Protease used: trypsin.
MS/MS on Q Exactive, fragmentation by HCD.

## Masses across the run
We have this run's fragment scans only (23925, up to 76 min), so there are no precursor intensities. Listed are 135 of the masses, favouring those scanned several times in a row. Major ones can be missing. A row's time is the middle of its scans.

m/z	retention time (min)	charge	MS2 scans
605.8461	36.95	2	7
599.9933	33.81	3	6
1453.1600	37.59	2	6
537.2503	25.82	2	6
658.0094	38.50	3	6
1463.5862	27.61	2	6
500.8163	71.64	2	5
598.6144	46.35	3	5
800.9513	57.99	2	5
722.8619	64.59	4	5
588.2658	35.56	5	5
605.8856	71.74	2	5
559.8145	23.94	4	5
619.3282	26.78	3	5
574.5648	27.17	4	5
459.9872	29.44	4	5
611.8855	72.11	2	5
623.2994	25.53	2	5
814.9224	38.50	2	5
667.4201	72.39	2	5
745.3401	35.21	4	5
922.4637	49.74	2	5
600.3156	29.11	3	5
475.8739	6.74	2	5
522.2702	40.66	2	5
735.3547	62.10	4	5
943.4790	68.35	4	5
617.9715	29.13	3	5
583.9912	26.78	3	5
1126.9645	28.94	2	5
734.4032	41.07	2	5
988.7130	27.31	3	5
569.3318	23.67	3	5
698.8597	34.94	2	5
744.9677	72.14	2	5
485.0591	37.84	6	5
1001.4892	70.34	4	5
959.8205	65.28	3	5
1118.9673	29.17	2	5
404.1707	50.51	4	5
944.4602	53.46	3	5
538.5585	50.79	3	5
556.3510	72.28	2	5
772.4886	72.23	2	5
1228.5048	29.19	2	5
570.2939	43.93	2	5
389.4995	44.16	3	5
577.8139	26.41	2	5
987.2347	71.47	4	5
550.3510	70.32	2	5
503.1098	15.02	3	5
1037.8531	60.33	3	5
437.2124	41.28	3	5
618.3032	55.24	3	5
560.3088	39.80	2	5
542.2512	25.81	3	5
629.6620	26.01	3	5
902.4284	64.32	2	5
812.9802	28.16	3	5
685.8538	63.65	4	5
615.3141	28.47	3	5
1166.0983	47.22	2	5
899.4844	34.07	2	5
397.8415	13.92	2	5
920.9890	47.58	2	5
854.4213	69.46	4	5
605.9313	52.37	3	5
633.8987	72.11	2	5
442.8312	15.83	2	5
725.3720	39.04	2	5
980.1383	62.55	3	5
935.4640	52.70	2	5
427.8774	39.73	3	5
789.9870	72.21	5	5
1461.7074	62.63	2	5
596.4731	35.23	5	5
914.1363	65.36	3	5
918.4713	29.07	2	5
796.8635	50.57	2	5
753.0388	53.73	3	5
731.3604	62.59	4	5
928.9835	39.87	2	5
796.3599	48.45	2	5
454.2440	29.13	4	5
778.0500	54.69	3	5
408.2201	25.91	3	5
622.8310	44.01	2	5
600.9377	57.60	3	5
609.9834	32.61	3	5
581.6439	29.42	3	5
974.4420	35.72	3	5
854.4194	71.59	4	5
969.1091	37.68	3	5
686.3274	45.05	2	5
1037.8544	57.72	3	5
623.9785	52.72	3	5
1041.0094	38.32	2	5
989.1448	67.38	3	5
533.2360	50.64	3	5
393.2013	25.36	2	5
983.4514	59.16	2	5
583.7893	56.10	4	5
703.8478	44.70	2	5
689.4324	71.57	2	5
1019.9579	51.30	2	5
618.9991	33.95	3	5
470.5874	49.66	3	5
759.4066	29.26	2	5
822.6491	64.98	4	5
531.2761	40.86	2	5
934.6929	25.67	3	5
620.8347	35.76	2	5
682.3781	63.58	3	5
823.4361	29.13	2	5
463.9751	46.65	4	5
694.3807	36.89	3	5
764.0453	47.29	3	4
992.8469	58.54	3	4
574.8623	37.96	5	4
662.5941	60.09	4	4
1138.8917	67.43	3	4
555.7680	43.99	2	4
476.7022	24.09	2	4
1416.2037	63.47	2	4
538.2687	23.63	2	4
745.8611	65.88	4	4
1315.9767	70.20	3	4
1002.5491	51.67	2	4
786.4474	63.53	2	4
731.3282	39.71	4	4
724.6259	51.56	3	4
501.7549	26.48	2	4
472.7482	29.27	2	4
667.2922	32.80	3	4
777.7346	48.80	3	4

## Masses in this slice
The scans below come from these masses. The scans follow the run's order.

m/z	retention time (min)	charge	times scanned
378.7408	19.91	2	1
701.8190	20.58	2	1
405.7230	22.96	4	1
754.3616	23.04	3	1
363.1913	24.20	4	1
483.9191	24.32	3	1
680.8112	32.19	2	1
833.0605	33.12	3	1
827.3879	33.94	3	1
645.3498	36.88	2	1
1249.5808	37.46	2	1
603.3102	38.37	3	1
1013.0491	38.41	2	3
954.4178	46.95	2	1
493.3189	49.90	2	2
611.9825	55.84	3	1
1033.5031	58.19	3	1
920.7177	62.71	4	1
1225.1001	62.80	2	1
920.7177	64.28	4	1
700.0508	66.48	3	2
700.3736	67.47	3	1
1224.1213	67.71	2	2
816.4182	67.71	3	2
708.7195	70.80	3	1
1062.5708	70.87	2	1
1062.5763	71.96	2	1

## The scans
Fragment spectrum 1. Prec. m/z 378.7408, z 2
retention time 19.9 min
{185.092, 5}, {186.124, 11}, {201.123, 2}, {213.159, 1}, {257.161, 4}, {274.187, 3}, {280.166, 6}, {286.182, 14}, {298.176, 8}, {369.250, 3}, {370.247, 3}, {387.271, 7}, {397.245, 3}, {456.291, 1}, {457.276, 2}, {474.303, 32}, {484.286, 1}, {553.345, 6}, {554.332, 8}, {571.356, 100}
Peptide candidates:
- GKPSLVR (confidence 98%)
Explained peaks: 274.19 y2 +VR | 387.27 y3 +L | 474.30 y4 +S | 571.36 y5 +P | 286.18 y5++ | 186.12 b2 +GK | 257.16 y2-NH3 | 370.25 y3-NH3 | 456.29 y4-H2O | 457.28 y4-NH3 | 553.35 y5-H2O | 554.33 y5-NH3 | 185.09 internal PS | 201.12 internal SL | 213.16 internal LV | 280.17 internal PSL-H2O | 298.18 internal PSL | 397.25 internal PSLV

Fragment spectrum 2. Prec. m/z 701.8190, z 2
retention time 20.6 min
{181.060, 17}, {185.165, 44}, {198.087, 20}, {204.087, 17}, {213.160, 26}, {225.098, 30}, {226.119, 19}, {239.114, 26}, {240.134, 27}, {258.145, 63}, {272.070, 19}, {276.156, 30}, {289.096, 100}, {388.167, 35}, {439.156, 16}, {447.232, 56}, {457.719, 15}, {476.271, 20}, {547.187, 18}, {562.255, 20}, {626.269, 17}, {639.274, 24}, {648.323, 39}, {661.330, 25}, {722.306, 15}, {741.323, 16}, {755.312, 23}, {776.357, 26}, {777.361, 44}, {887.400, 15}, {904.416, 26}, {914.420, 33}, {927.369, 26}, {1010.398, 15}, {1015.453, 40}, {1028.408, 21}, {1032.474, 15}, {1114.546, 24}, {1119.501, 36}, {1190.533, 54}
Peptide candidates:
- C[+57.0215]QVTHEGDTVEK (confidence 99%)
Explained peaks: 276.16 y2 +EK | 476.27 y4 +TV | 648.32 y6 +GD | 777.36 y7 +E | 914.42 y8 +H | 457.72 y8++ | 1015.45 y9 +T | 1114.55 y10 +V | 289.10 b2 +C[+57.0215]Q | 388.17 b3 +V | 626.27 b5 +TH | 755.31 b6 +E | 927.37 b8 +GD | 1028.41 b9 +T | 258.15 y2-H2O | 272.07 b2-NH3 | 1010.40 b9-H2O | 239.11 internal TH | 439.16 internal HEGD

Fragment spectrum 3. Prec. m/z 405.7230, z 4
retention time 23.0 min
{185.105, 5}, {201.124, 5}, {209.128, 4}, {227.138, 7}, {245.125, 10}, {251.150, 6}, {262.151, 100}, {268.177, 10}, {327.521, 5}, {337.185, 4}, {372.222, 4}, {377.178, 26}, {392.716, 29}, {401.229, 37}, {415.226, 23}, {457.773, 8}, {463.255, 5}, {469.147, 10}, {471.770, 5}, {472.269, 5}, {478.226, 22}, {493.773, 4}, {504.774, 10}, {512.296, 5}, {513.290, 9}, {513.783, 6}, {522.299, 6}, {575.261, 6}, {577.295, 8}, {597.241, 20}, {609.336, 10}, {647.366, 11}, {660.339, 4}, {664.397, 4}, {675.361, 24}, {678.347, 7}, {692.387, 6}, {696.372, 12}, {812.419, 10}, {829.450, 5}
Peptide candidates:
- KRPFYHLTVTDSR (confidence 99%)
Explained peaks: 262.15 y2 +SR | 377.18 y3 +D | 478.23 y4 +T | 577.30 y5 +V | 678.35 y6 +T | 692.39 b5 | 829.45 b6 +H | 415.23 b6++ | 471.77 b7++ +L | 522.30 b8++ +T | 245.13 y2-NH3 | 660.34 y6-H2O | 268.18 b2-NH3 | 512.30 b4-NH3 | 675.36 b5-NH3 | 812.42 b6-NH3 | 463.26 b7-NH3++ | 513.29 b8-H2O++ | 513.78 b8-NH3++ | 664.40 a5 | 201.12 internal TV | 251.15 internal HL | 401.23 internal RPF | 472.27 b7++ 13C

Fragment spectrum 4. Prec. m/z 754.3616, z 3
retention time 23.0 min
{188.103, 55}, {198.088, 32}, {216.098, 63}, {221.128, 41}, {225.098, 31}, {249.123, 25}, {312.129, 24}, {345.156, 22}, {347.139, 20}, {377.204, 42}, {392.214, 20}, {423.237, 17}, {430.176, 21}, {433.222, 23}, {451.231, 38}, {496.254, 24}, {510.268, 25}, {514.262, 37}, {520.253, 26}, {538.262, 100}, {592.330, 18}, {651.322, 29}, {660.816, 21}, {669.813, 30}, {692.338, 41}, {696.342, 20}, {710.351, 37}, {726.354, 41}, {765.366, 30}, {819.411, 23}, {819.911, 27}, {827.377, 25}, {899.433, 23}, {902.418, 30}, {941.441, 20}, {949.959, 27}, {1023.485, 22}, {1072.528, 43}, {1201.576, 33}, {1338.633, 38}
Peptide candidates:
- NTFTC[+57.0215]SVLHEGLHNHHTEK (confidence 99%)
Explained peaks: 377.20 y3 +TEK | 514.26 y4 +H | 651.32 y5 +H | 765.37 y6 +N | 902.42 y7 +H | 1072.53 y9 +GL | 1201.58 y10 +E | 1338.63 y11 +H | 669.81 y11++ | 726.35 y12++ +L | 819.41 y14++ +SV | 899.43 y15++ +C[+57.0215] | 949.96 y16++ +T | 1023.49 y17++ +F | 216.10 b2 +NT | 496.25 y4-H2O | 249.12 y4-NH3++ | 660.82 y11-H2O++ | 941.44 y16-NH3++ | 198.09 b2-H2O | 345.16 b3-H2O | 188.10 a2 | 347.14 internal C[+57.0215]SV | 819.91 y14++ 13C

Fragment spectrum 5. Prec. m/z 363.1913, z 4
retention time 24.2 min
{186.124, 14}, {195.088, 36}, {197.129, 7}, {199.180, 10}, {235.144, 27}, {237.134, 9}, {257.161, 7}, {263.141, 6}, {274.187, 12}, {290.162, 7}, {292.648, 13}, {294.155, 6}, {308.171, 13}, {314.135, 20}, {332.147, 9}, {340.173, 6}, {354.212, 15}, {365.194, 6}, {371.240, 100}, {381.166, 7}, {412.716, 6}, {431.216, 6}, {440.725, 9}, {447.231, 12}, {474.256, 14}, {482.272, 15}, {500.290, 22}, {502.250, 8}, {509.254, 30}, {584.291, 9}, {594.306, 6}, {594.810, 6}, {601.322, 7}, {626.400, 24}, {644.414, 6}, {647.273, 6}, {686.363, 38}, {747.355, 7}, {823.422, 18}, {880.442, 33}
Peptide candidates:
- YVAVHGHWEPVR (confidence 99%)
Explained peaks: 274.19 y2 +VR | 371.24 y3 +P | 186.12 y3++ | 500.29 y4 +E | 686.36 y5 +W | 823.42 y6 +H | 880.44 y7 +G | 440.73 y7++ | 294.16 y7+++ | 509.25 y8++ +H | 594.31 y10++ +AV | 263.14 b2 +YV | 257.16 y2-NH3 | 354.21 y3-NH3 | 482.27 y4-H2O | 235.14 a2 | 195.09 internal HG | 197.13 internal PV | 237.13 internal VH | 308.17 internal AVH | 332.15 internal HGH | 365.19 internal AVHG | 381.17 internal GHW | 431.22 internal VHGH | 594.81 y10++ 13C

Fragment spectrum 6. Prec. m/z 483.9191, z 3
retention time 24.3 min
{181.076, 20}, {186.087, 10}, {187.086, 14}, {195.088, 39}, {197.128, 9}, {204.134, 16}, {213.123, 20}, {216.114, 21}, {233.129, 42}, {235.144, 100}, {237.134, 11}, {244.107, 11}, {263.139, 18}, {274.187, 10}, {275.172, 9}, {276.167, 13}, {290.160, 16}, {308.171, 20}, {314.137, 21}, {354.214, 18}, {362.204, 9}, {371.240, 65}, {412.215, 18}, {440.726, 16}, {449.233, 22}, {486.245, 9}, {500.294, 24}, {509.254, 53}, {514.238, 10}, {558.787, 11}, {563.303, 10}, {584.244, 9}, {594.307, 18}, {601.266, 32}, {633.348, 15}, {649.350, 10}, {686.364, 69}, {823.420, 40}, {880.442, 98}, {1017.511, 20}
Same neutral mass as scan 5, at another charge and at about the same time. The peaks in common include that scan's y2, y3, y5, y6, y7, y7++, y8++ and y10++.
Peptide candidates:
- YVAVHGHWEPVR (confidence 99%)
Explained peaks: 274.19 y2 +VR | 371.24 y3 +P | 686.36 y5 +WE | 823.42 y6 +H | 412.22 y6++ | 880.44 y7 +G | 440.73 y7++ | 509.25 y8++ +H | 558.79 y9++ +V | 594.31 y10++ +A | 263.14 b2 +YV | 354.21 y3-NH3 | 235.14 a2 | 195.09 internal HG | 197.13 internal PV | 237.13 internal VH | 308.17 internal AVH

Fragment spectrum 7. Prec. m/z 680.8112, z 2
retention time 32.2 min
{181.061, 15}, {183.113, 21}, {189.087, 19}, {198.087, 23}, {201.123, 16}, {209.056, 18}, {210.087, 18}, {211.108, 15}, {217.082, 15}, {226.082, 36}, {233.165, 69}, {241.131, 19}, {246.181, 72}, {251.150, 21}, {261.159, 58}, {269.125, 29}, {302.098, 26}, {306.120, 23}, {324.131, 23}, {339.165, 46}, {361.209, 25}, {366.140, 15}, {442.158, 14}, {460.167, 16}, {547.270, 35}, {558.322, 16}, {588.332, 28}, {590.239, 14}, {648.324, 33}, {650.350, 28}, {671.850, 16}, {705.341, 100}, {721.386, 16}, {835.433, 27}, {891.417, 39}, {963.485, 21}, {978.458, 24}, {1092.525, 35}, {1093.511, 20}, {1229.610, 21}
Peptide candidates:
- [+26.0157]-NQNSWGTGEDVK (confidence 85%)
Explained peaks: 246.18 y2 +VK | 361.21 y3 +D | 547.27 y5 +GE | 648.32 y6 +T | 705.34 y7 +G | 891.42 y8 +W | 978.46 y9 +S | 269.13 b2 +[+26.0157]-NQ | 366.14 b3-NH3 | 241.13 a2 | 302.10 internal GED

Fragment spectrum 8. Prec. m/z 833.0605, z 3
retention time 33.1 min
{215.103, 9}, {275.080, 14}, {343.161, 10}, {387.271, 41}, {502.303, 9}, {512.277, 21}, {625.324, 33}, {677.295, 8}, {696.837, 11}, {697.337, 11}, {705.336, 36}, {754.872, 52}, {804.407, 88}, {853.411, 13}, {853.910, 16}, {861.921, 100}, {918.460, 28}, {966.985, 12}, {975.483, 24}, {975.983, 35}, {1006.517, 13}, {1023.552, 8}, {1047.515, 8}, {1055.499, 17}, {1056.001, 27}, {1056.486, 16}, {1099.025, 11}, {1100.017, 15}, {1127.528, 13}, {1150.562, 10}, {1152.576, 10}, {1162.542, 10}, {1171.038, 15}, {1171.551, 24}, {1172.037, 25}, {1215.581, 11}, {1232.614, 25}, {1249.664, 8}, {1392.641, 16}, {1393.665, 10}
Peptide candidates:
- GVSGSC[+57.0215]NIDVVC[+57.0215]PEGNGHRDVIR (confidence 99%)
Explained peaks: 387.27 y3 +VIR | 502.30 y4 +D | 1023.55 y9 | 512.28 y9++ | 1152.58 y10 +E | 625.32 y11++ +P | 705.34 y12++ +C[+57.0215] | 754.87 y13++ +V | 804.41 y14++ +V | 861.92 y15++ +D | 918.46 y16++ +I | 975.48 y17++ +N | 1055.50 y18++ +C[+57.0215] | 1099.03 y19++ +S | 1127.53 y20++ +G | 1171.04 y21++ +S | 1006.52 y9-NH3 | 1232.61 y11-NH3 | 1392.64 y12-NH3 | 853.41 y15-NH3++ | 1162.54 y21-NH3++ | 215.10 internal DV | 275.08 internal C[+57.0215]N | 343.16 internal NID | 853.91 y15-NH3++ 13C | 975.98 y17++ 13C | 1056.00 y18++ 13C

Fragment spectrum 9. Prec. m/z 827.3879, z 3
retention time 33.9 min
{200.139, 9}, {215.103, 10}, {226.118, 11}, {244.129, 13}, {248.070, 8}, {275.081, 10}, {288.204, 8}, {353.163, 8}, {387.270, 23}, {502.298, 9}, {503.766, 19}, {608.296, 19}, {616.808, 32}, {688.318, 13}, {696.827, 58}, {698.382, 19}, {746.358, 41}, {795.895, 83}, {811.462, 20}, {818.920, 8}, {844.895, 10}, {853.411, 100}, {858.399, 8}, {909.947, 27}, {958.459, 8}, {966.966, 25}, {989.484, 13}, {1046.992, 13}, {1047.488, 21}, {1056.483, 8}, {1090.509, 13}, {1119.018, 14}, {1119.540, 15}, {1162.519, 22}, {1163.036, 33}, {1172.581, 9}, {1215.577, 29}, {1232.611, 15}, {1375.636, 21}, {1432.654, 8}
Relative to scan 8, this peptide measures about 17.02 Da lighter. Shared peaks include scan 8's y3 and y4. Moved by the same mass, divided by the ion's charge: that scan's y9++ to 503.77, y11++ to 616.81, y12++ to 696.83, y13++ to 746.36, y14++ to 795.90.
Peptide candidates:
- GVSGSC[+57.0215]NIDVVC[+57.0215]PEGN[-17.0265]GHRDVIR (confidence 70%)
Explained peaks: 288.20 y2 +IR | 387.27 y3 +V | 502.30 y4 +D | 503.77 y9++ | 1232.61 y11 +PE | 616.81 y11++ | 696.83 y12++ +C[+57.0215] | 746.36 y13++ +V | 795.90 y14++ +V | 853.41 y15++ +D | 909.95 y16++ +I | 966.97 y17++ +N | 1046.99 y18++ +C[+57.0215] | 1090.51 y19++ +S | 1119.02 y20++ +G | 1162.52 y21++ +S | 244.13 b3 +GVS | 989.48 y9-NH3 | 1215.58 y11-NH3 | 608.30 y11-NH3++ | 1375.64 y12-NH3 | 688.32 y12-NH3++ | 844.90 y15-NH3++ | 958.46 y17-NH3++ | 226.12 b3-H2O | 215.10 internal DV | 248.07 internal SC[+57.0215] | 275.08 internal C[+57.0215]N | 1047.49 y18++ 13C

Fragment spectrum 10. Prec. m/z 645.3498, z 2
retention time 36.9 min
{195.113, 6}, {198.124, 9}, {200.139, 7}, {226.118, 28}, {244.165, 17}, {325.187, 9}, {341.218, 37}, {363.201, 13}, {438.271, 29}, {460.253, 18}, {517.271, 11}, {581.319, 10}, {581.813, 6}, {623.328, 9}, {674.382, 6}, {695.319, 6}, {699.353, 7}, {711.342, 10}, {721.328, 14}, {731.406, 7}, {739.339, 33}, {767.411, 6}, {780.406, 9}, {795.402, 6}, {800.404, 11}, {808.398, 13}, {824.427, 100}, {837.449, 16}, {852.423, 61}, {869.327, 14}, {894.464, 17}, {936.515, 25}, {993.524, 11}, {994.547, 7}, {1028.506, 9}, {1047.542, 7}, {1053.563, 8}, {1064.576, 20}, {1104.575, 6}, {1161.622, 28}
Peptide candidates:
- PQLVIGGESFSR (confidence 25%)
- QPAYVK[+57.0215]ELER (confidence 25%)
Explained peaks (top candidate): 739.34 y7 | 852.42 y8 +I | 1064.58 y10 +LV | 226.12 b2 +PQ | 438.27 b4 +LV | 721.33 y7-H2O | 1047.54 y10-NH3 | 198.12 a2 | 341.22 internal QLV

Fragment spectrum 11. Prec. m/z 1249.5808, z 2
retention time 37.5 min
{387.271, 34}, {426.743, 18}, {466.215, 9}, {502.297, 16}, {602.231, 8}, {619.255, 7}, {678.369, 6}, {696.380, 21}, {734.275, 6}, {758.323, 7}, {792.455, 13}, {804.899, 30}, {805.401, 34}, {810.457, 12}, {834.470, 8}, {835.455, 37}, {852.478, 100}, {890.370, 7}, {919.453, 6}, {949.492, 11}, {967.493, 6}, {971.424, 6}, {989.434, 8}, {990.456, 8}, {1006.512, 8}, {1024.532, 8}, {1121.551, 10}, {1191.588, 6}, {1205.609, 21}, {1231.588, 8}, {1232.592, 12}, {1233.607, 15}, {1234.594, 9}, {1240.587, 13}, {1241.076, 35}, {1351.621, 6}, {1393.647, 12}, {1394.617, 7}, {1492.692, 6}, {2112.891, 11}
Against scan 8, the neutral mass is about 0.99 Da heavier. Recurring here: that scan's y3 and y4. Moved by the same mass, divided by the ion's charge: scan 8's y9 to 1024.53, y14++ to 804.90.
Peptide candidates:
- GVSGSC[+57.0215]NIDVVC[+57.0215]PEGN[+0.9840]GHRDVIR (confidence 90%)
Explained peaks: 387.27 y3 +VIR | 502.30 y4 +D | 852.48 y7 +GHR | 1024.53 y9 +GN[+0.9840] | 804.90 y14++ | 890.37 b9 | 989.43 b10 +V | 834.47 y7-H2O | 835.46 y7-NH3 | 949.49 y8-H2O | 1006.51 y9-H2O | 1492.69 y13-NH3 | 971.42 b10-H2O | 466.22 internal N[+0.9840]GHR | 805.40 y14++ 13C

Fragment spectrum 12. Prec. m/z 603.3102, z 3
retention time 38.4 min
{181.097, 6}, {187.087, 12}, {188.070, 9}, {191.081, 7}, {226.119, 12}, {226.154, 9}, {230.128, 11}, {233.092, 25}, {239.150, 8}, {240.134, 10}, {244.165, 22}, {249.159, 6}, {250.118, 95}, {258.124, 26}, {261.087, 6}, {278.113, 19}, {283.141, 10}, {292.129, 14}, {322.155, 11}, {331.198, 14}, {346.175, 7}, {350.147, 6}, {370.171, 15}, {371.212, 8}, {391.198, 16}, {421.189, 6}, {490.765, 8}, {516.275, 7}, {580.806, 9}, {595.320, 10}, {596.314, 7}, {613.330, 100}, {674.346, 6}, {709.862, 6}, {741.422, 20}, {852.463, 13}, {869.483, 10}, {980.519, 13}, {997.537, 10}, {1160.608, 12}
Peptide candidates:
- NYLAWYQQKPGQSPK (confidence 99%)
Explained peaks: 244.17 y2 +PK | 331.20 y3 +S | 516.28 y5 +GQ | 613.33 y6 +P | 741.42 y7 +K | 371.21 y7++ | 869.48 y8 +Q | 997.54 y9 +Q | 1160.61 y10 +Y | 580.81 y10++ | 278.11 b2 +NY | 391.20 b3 +L | 226.15 y2-H2O | 595.32 y6-H2O | 852.46 y8-NH3 | 980.52 y9-NH3 | 490.77 y9-NH3++ | 261.09 b2-NH3 | 250.12 a2 | 230.13 internal AW-CO | 258.12 internal AW | 283.14 internal PGQ | 292.13 internal YQ | 322.16 internal WY-CO | 350.15 internal WY | 370.17 internal PGQS | 421.19 internal AWY

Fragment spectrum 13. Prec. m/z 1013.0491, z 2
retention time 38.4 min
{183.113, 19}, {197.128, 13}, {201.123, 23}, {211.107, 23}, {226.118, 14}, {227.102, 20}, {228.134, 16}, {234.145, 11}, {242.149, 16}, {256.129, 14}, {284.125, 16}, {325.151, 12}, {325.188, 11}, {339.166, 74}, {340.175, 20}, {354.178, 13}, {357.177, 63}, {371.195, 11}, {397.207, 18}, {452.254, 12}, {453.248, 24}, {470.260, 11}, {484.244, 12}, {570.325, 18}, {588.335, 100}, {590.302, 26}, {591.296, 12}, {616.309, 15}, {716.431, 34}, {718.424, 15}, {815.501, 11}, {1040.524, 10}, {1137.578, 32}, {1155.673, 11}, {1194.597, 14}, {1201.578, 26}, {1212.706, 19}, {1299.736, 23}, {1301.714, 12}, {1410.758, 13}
Peptide candidates:
- EVQLQQSGAELVK[+57.0215]PGASVK (confidence 35%)
- EVQLQQSGAE[+57.0215]LVKPGASVK (confidence 5%)
Explained peaks (top candidate): 1155.67 y11 | 1299.74 y13 +SG | 357.18 b3 +EVQ | 470.26 b4 +L | 1410.76 y14-NH3 | 211.11 b2-H2O | 339.17 b3-H2O | 452.25 b4-H2O | 201.12 a2 | 226.12 internal PGA | 371.20 internal GAEL

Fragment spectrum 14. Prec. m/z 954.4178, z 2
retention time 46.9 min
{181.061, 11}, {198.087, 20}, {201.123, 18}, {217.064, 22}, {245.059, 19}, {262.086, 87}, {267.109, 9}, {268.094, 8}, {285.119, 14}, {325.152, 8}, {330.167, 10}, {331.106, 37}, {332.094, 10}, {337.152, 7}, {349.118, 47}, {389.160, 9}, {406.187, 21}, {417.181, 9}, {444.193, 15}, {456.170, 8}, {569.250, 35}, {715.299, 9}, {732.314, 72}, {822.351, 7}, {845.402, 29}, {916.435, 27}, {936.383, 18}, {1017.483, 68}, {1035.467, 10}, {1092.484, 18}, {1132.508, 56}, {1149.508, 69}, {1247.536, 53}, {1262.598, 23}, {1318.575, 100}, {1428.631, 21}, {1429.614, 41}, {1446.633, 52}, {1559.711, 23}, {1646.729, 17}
Peptide candidates:
- M[+15.9949]NSLQADDTAIYYC[+57.0215]AR (confidence 99%)
Explained peaks: 406.19 y3 +C[+57.0215]AR | 569.25 y4 +Y | 732.31 y5 +Y | 845.40 y6 +I | 916.44 y7 +A | 1017.48 y8 +T | 1132.51 y9 +D | 1247.54 y10 +D | 1318.58 y11 +A | 1446.63 y12 +Q | 1559.71 y13 +L | 262.09 b2 +M[+15.9949]N | 349.12 b3 +S | 389.16 y3-NH3 | 1428.63 y12-H2O | 1429.61 y12-NH3 | 198.09 b2-CH4SO | 245.06 b2-NH3 | 285.12 b3-CH4SO | 331.11 b3-H2O | 332.09 b3-NH3 | 444.19 b4-H2O | 201.12 internal SL

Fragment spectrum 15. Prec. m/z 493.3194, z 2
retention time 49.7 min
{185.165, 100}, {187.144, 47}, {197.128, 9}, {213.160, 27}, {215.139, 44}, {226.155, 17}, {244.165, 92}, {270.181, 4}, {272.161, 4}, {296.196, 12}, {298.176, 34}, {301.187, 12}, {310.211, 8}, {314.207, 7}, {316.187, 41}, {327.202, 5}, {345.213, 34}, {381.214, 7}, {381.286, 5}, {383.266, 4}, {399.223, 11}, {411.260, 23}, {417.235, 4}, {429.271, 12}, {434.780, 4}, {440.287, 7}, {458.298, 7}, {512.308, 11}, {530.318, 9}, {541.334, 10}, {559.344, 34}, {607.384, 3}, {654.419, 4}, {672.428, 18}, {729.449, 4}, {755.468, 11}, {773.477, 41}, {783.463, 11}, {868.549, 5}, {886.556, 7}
Peptide candidates:
- LVTAVILEK (confidence 85%)
Explained peaks: 672.43 y6 | 773.48 y7 +T | 213.16 b2 +LV | 314.21 b3 +T | 654.42 y6-H2O | 755.47 y7-H2O | 296.20 b3-H2O | 185.17 a2 | 272.16 internal VTA

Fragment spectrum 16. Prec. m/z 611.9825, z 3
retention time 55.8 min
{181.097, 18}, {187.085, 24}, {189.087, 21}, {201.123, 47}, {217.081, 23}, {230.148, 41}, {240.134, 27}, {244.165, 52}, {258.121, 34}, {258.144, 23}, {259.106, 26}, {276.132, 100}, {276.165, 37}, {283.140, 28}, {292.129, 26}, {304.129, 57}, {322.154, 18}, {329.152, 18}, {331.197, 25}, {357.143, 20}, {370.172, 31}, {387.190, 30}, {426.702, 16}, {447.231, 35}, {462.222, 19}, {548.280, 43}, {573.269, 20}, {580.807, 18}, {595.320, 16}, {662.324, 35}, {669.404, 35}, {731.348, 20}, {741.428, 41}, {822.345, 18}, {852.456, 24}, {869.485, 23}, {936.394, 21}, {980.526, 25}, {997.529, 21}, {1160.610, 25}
Relative to scan 12, the neutral mass is about 26.02 Da heavier. Recurring here: that scan's y2, y3, y7, y8, y10 and y10++. Moved by the same mass: that scan's b2 to 304.13.
Peptide candidates:
- [+26.0157]-NYLAWYQQKPGQSPK (confidence 85%)
Explained peaks: 244.17 y2 +PK | 331.20 y3 +S | 741.43 y7 | 869.49 y8 +Q | 1160.61 y10 +YQ | 580.81 y10++ | 304.13 b2 +[+26.0157]-NY | 595.32 y6-H2O | 852.46 y8-NH3 | 276.13 a2 | 283.14 internal PGQ | 370.17 internal PGQS | 548.28 internal YQQK

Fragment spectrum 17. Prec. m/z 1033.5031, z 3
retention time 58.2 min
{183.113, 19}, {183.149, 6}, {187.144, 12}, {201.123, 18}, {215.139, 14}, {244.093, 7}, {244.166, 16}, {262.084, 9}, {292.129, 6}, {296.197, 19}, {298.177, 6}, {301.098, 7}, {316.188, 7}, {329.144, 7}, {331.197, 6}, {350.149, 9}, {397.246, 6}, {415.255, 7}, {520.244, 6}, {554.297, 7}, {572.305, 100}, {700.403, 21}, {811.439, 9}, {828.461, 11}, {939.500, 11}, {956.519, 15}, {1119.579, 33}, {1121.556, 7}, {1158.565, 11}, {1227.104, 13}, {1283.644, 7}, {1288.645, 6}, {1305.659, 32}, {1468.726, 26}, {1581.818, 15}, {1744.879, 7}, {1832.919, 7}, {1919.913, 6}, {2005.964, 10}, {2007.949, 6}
Peptide candidates:
- VTLTC[+57.0215]SASSSVSSSYLYWYQQKPGSSPK (confidence 99%)
Explained peaks: 244.17 y2 +PK | 331.20 y3 +S | 572.31 y6 +PGS | 700.40 y7 +K | 828.46 y8 +Q | 956.52 y9 +Q | 1119.58 y10 +Y | 1305.66 y11 +W | 1468.73 y12 +Y | 1581.82 y13 +L | 1744.88 y14 +Y | 2005.96 y17 +SSS | 201.12 b2 +VT | 415.26 b4 +LT | 554.30 y6-H2O | 811.44 y8-NH3 | 939.50 y9-NH3 | 1288.65 y11-NH3 | 183.11 b2-H2O | 296.20 b3-H2O | 397.25 b4-H2O | 187.14 internal TL-CO | 215.14 internal TL | 262.08 internal TC[+57.0215] | 292.13 internal YQ | 298.18 internal TLT-H2O | 316.19 internal TLT | 329.14 internal PGSS | 350.15 internal YW

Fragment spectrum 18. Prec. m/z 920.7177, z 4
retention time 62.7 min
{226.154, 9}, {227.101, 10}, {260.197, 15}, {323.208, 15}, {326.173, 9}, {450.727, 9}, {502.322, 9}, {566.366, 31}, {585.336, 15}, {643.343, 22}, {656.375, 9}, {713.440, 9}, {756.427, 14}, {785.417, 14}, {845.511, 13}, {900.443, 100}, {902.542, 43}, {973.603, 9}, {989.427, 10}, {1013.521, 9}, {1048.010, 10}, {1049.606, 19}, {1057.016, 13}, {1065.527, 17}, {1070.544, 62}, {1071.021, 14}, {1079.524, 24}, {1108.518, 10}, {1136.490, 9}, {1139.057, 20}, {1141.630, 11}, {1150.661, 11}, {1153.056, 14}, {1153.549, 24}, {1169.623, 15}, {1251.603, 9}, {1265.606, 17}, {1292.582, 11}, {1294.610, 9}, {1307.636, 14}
Peptide candidates: no peptide assigned

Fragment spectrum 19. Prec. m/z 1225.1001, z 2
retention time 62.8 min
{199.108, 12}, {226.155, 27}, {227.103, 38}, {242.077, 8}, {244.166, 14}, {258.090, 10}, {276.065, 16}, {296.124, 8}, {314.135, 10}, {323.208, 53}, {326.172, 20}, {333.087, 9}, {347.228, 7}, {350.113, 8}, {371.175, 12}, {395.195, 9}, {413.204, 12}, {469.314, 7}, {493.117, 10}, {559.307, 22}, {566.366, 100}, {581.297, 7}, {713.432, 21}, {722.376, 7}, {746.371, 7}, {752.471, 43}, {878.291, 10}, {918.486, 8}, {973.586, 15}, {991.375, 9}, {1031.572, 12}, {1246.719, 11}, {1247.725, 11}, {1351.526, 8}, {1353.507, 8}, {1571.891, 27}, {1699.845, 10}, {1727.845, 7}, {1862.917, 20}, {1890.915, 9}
Peptide candidates:
- RLEWVAYISSGGGSTYYPDTVK (confidence 60%)
Explained peaks: 347.23 y3 +TVK | 559.31 y5 +PD | 722.38 y6 +Y | 918.49 b7 | 1031.57 b8 +I | 1727.85 b16 | 1890.92 b17 +Y | 1699.85 a16 | 1862.92 a17

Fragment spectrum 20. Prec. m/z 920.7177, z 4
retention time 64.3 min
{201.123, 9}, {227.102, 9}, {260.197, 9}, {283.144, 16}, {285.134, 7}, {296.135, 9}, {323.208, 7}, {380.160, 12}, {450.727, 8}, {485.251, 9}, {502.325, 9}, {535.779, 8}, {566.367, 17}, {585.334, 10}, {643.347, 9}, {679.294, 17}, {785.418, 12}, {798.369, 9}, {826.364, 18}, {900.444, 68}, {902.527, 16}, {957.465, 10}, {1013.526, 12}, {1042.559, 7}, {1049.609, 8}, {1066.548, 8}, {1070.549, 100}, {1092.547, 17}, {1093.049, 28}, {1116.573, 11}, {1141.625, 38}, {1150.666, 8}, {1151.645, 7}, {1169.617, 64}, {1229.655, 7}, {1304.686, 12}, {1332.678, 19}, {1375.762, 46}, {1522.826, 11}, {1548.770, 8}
Peptide candidates: no confident match

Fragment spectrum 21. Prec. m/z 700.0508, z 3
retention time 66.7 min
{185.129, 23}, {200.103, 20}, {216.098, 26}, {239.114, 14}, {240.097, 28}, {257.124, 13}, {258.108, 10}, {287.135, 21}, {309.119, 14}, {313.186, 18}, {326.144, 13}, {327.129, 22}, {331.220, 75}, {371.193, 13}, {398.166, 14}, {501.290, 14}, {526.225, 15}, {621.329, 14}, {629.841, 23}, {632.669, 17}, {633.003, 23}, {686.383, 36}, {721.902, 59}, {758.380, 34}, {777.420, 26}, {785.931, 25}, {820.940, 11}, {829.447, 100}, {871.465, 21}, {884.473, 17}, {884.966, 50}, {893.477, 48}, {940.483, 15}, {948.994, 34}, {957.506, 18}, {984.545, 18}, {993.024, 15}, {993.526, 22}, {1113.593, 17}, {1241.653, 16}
Peptide candidates:
- LAQQSQALQELISELDRR (confidence 99%)
Explained peaks: 331.22 y2 +RR | 501.29 y8++ | 629.84 y10++ +QE | 686.38 y11++ +L | 721.90 y12++ +A | 785.93 y13++ +Q | 829.45 y14++ +S | 893.48 y15++ +Q | 957.51 y16++ +Q | 993.02 y17++ +A | 185.13 b2 +LA | 313.19 b3 +Q | 758.38 y6-NH3 | 871.47 y7-NH3 | 984.55 y8-NH3 | 1113.59 y9-NH3 | 1241.65 y10-NH3 | 621.33 y10-NH3++ | 777.42 y13-NH3++ | 820.94 y14-NH3++ | 884.47 y15-H2O++ | 884.97 y15-NH3++ | 948.99 y16-NH3++ | 200.10 internal AQ | 216.10 internal QS | 240.10 internal QE-H2O | 257.12 internal QQ | 258.11 internal QE | 287.14 internal SQA | 371.19 internal LQE | 993.53 y17++ 13C

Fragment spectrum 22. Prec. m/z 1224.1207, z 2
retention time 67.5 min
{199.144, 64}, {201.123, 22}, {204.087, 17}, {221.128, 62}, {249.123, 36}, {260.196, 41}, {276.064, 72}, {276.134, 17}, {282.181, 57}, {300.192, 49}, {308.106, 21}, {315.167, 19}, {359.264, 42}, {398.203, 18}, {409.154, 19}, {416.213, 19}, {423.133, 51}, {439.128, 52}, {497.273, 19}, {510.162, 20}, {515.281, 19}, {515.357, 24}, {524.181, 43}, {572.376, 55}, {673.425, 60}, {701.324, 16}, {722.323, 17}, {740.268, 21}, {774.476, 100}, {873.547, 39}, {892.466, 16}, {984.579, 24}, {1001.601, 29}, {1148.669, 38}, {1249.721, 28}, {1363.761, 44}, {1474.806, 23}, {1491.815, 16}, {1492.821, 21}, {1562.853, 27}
Peptide candidates:
- VVTFC[+57.0215]DYAQNTFQVTTGGVVLK (confidence 99%)
Explained peaks: 260.20 y2 +LK | 359.26 y3 +V | 515.36 y5 +GV | 572.38 y6 +G | 673.43 y7 +T | 774.48 y8 +T | 873.55 y9 +V | 1001.60 y10 +Q | 1148.67 y11 +F | 1249.72 y12 +T | 1363.76 y13 +N | 1491.82 y14 +Q | 1562.85 y15 +A | 199.14 b2 +VV | 300.19 b3 +T | 722.32 b6 +FC[+57.0215]D | 984.58 y10-NH3 | 1474.81 y14-NH3 | 282.18 b3-H2O | 201.12 internal VT | 221.13 internal TF-CO | 249.12 internal TF | 276.06 internal C[+57.0215]D | 276.13 internal FQ | 308.11 internal FC[+57.0215] | 315.17 internal TGGV | 409.15 internal TFC[+57.0215] | 423.13 internal FC[+57.0215]D | 439.13 internal C[+57.0215]DY | 524.18 internal TFC[+57.0215]D | 1492.82 y14 13C

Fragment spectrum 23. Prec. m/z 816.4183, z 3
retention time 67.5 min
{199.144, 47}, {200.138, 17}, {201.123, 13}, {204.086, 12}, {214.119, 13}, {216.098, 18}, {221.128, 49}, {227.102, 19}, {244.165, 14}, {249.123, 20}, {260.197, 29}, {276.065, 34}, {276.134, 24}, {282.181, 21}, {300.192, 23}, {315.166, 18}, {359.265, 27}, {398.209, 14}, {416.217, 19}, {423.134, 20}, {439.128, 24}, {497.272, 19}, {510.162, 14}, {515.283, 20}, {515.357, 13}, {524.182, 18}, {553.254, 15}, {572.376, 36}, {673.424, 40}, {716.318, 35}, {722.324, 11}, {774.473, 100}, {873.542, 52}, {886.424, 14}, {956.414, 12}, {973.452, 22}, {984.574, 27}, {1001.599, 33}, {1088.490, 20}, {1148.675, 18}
Same neutral mass as scan 22, in a different charge state and at about the same time. The peaks in common include scan 22's y3, y5, y6, y7, y8, y9, y10 and y11.
Peptide candidates:
- VVTFC[+57.0215]DYAQNTFQVTTGGVVLK (confidence 99%)
Explained peaks: 260.20 y2 +LK | 359.27 y3 +V | 515.36 y5 +GV | 572.38 y6 +G | 673.42 y7 +T | 774.47 y8 +T | 873.54 y9 +V | 1001.60 y10 +Q | 1148.68 y11 +F | 199.14 b2 +VV | 300.19 b3 +T | 722.32 b6 +FC[+57.0215]D | 956.41 b8 +YA | 984.57 y10-NH3 | 282.18 b3-H2O | 201.12 internal VT | 214.12 internal GGV | 216.10 internal NT | 221.13 internal TF-CO | 249.12 internal TF | 276.07 internal C[+57.0215]D | 276.13 internal FQ | 315.17 internal TGGV | 423.13 internal FC[+57.0215]D | 439.13 internal C[+57.0215]DY | 510.16 internal C[+57.0215]DYA | 524.18 internal TFC[+57.0215]D

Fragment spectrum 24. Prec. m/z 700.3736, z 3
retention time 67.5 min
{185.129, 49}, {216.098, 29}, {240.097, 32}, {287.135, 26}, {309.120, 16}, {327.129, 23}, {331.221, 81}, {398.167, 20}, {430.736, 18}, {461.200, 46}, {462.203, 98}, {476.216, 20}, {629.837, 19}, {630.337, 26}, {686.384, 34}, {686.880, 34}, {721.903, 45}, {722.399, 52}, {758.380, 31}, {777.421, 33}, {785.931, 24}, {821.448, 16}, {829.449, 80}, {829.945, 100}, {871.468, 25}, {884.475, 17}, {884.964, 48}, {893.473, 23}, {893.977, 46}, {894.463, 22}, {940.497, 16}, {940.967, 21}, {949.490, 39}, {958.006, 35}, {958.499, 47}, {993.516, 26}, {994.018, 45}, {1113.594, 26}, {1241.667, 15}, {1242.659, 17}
Against scan 21, the neutral mass is about 0.97 Da heavier. Shared peaks include scan 21's b2, y2, y10++, y11++, y12++, y13++ and y14++. Moved by the same mass, divided by the ion's charge: that scan's y15++ to 893.98, y16++ to 958.01, y17++ to 993.52.
Peptide candidates:
- LAQQ[+0.9840]SQALQELISELDRR (confidence 60%)
- LAQ[+0.9840]QSQALQELISELDRR (confidence 35%)
Explained peaks (top candidate): 331.22 y2 +RR | 629.84 y10++ | 686.38 y11++ +L | 721.90 y12++ +A | 785.93 y13++ +Q | 829.45 y14++ +S | 893.98 y15++ +Q[+0.9840] | 958.01 y16++ +Q | 993.52 y17++ +A | 185.13 b2 +LA | 758.38 y6-NH3 | 871.47 y7-NH3 | 1113.59 y9-NH3 | 777.42 y13-NH3++ | 884.96 y15-H2O++ | 949.49 y16-NH3++ | 216.10 internal SQ | 287.14 internal SQA | 630.34 y10++ 13C | 686.88 y11++ 13C | 722.40 y12++ 13C | 829.95 y14++ 13C | 994.02 y17++ 13C

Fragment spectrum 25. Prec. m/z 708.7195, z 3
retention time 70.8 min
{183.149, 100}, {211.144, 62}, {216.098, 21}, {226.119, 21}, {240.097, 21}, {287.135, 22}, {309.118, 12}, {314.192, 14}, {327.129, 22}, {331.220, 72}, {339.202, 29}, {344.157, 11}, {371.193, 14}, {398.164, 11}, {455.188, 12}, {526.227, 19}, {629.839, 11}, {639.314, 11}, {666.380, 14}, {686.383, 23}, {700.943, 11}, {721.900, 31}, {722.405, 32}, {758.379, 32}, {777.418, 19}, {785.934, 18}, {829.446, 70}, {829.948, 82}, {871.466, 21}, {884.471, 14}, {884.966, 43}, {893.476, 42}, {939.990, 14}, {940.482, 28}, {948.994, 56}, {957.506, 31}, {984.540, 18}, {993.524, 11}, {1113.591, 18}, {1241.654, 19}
Peptide candidates:
- [+26.0157]-LAQQSQALQELISELDRR (confidence 35%)
Explained peaks: 331.22 y2 +RR | 629.84 y10++ | 686.38 y11++ +L | 721.90 y12++ +A | 785.93 y13++ +Q | 829.45 y14++ +S | 893.48 y15++ +Q | 957.51 y16++ +Q | 211.14 b2 +[+26.0157]-LA | 339.20 b3 +Q | 314.19 y2-NH3 | 758.38 y6-NH3 | 871.47 y7-NH3 | 984.54 y8-NH3 | 1113.59 y9-NH3 | 1241.65 y10-NH3 | 777.42 y13-NH3++ | 884.47 y15-H2O++ | 884.97 y15-NH3++ | 948.99 y16-NH3++ | 183.15 a2 | 216.10 internal QS | 287.14 internal SQA | 344.16 internal QQS | 371.19 internal LQE | 722.41 y12++ 13C | 829.95 y14++ 13C

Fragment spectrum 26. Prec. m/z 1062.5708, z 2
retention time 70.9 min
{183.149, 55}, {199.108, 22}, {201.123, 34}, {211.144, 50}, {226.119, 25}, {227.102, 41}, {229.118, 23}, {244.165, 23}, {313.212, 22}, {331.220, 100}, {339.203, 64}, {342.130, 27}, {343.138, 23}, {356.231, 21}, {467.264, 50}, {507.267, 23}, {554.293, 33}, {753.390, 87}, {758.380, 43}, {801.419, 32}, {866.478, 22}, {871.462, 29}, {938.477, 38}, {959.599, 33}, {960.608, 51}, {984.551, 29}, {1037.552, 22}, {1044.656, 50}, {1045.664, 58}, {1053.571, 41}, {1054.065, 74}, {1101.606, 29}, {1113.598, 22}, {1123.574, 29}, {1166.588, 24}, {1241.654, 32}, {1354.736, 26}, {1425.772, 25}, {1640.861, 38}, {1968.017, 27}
Peptide candidates:
- [+26.0157]-LAQQSQALQELISELDRR (confidence 40%)
Explained peaks: 331.22 y2 +RR | 211.14 b2 +[+26.0157]-LA | 339.20 b3 +Q | 467.26 b4 +Q | 554.29 b5 +S | 753.39 b7 +QA | 866.48 b8 +L | 1123.57 b10 +QE | 313.21 y2-H2O | 758.38 y6-NH3 | 871.46 y7-NH3 | 984.55 y8-NH3 | 1113.60 y9-NH3 | 1241.65 y10-NH3 | 1354.74 y11-NH3 | 1425.77 y12-NH3 | 1640.86 y14-NH3 | 1968.02 y17-NH3 | 183.15 a2 | 1053.57 parent-H2O++ | 1054.07 parent-NH3++ | 201.12 internal IS | 229.12 internal LD

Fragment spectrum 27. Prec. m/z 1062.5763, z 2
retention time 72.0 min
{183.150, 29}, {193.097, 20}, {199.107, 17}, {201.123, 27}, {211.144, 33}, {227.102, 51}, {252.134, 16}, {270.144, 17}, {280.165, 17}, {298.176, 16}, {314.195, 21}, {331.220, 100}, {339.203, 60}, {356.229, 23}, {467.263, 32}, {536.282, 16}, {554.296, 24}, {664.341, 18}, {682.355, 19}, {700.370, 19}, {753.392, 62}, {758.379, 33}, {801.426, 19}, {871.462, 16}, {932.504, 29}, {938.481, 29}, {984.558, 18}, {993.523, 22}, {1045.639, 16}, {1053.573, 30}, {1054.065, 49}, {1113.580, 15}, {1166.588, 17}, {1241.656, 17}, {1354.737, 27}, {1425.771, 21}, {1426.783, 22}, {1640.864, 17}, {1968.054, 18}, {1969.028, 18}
Peptide candidates:
- [+26.0157]-LAQQSQALQELISELDRR (confidence 40%)
Explained peaks: 331.22 y2 +RR | 211.14 b2 +[+26.0157]-LA | 339.20 b3 +Q | 467.26 b4 +Q | 554.30 b5 +S | 682.36 b6 +Q | 753.39 b7 +A | 314.20 y2-NH3 | 758.38 y6-NH3 | 871.46 y7-NH3 | 984.56 y8-NH3 | 1113.58 y9-NH3 | 1241.66 y10-NH3 | 1354.74 y11-NH3 | 1425.77 y12-NH3 | 1640.86 y14-NH3 | 536.28 b5-H2O | 664.34 b6-H2O | 183.15 a2 | 1053.57 parent-H2O++ | 1054.07 parent-NH3++ | 201.12 internal IS | 1426.78 y12-NH3 13C

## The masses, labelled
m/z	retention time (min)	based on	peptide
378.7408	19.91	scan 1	GKPSLVR
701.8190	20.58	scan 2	C[+57.0215]QVTHEGDTVEK
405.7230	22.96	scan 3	KRPFYHLTVTDSR
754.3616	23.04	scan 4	NTFTC[+57.0215]SVLHEGLHNHHTEK
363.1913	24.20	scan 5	YVAVHGHWEPVR
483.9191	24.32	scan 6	YVAVHGHWEPVR
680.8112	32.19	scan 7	[+26.0157]-NQNSWGTGEDVK
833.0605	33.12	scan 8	GVSGSC[+57.0215]NIDVVC[+57.0215]PEGNGHRDVIR
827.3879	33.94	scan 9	GVSGSC[+57.0215]NIDVVC[+57.0215]PEGN[-17.0265]GHRDVIR (uncertain)
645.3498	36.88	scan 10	PQLVIGGESFSR (only a guess)
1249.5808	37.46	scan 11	GVSGSC[+57.0215]NIDVVC[+57.0215]PEGN[+0.9840]GHRDVIR
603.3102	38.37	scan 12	NYLAWYQQKPGQSPK
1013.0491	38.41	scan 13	EVQLQQSGAELVK[+57.0215]PGASVK (only a guess)
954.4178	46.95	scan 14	M[+15.9949]NSLQADDTAIYYC[+57.0215]AR
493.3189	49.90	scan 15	LVTAVILEK
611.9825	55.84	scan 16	[+26.0157]-NYLAWYQQKPGQSPK
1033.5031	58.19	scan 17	VTLTC[+57.0215]SASSSVSSSYLYWYQQKPGSSPK
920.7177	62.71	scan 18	unlabelled
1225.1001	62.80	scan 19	RLEWVAYISSGGGSTYYPDTVK (uncertain)
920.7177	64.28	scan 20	unlabelled
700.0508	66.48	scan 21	LAQQSQALQELISELDRR
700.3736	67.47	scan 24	LAQQ[+0.9840]SQALQELISELDRR (site uncertain)
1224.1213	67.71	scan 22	VVTFC[+57.0215]DYAQNTFQVTTGGVVLK
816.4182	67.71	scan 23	VVTFC[+57.0215]DYAQNTFQVTTGGVVLK
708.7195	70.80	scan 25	[+26.0157]-LAQQSQALQELISELDRR (only a guess)
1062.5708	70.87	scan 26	[+26.0157]-LAQQSQALQELISELDRR (only a guess)
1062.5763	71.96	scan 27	[+26.0157]-LAQQSQALQELISELDRR (only a guess)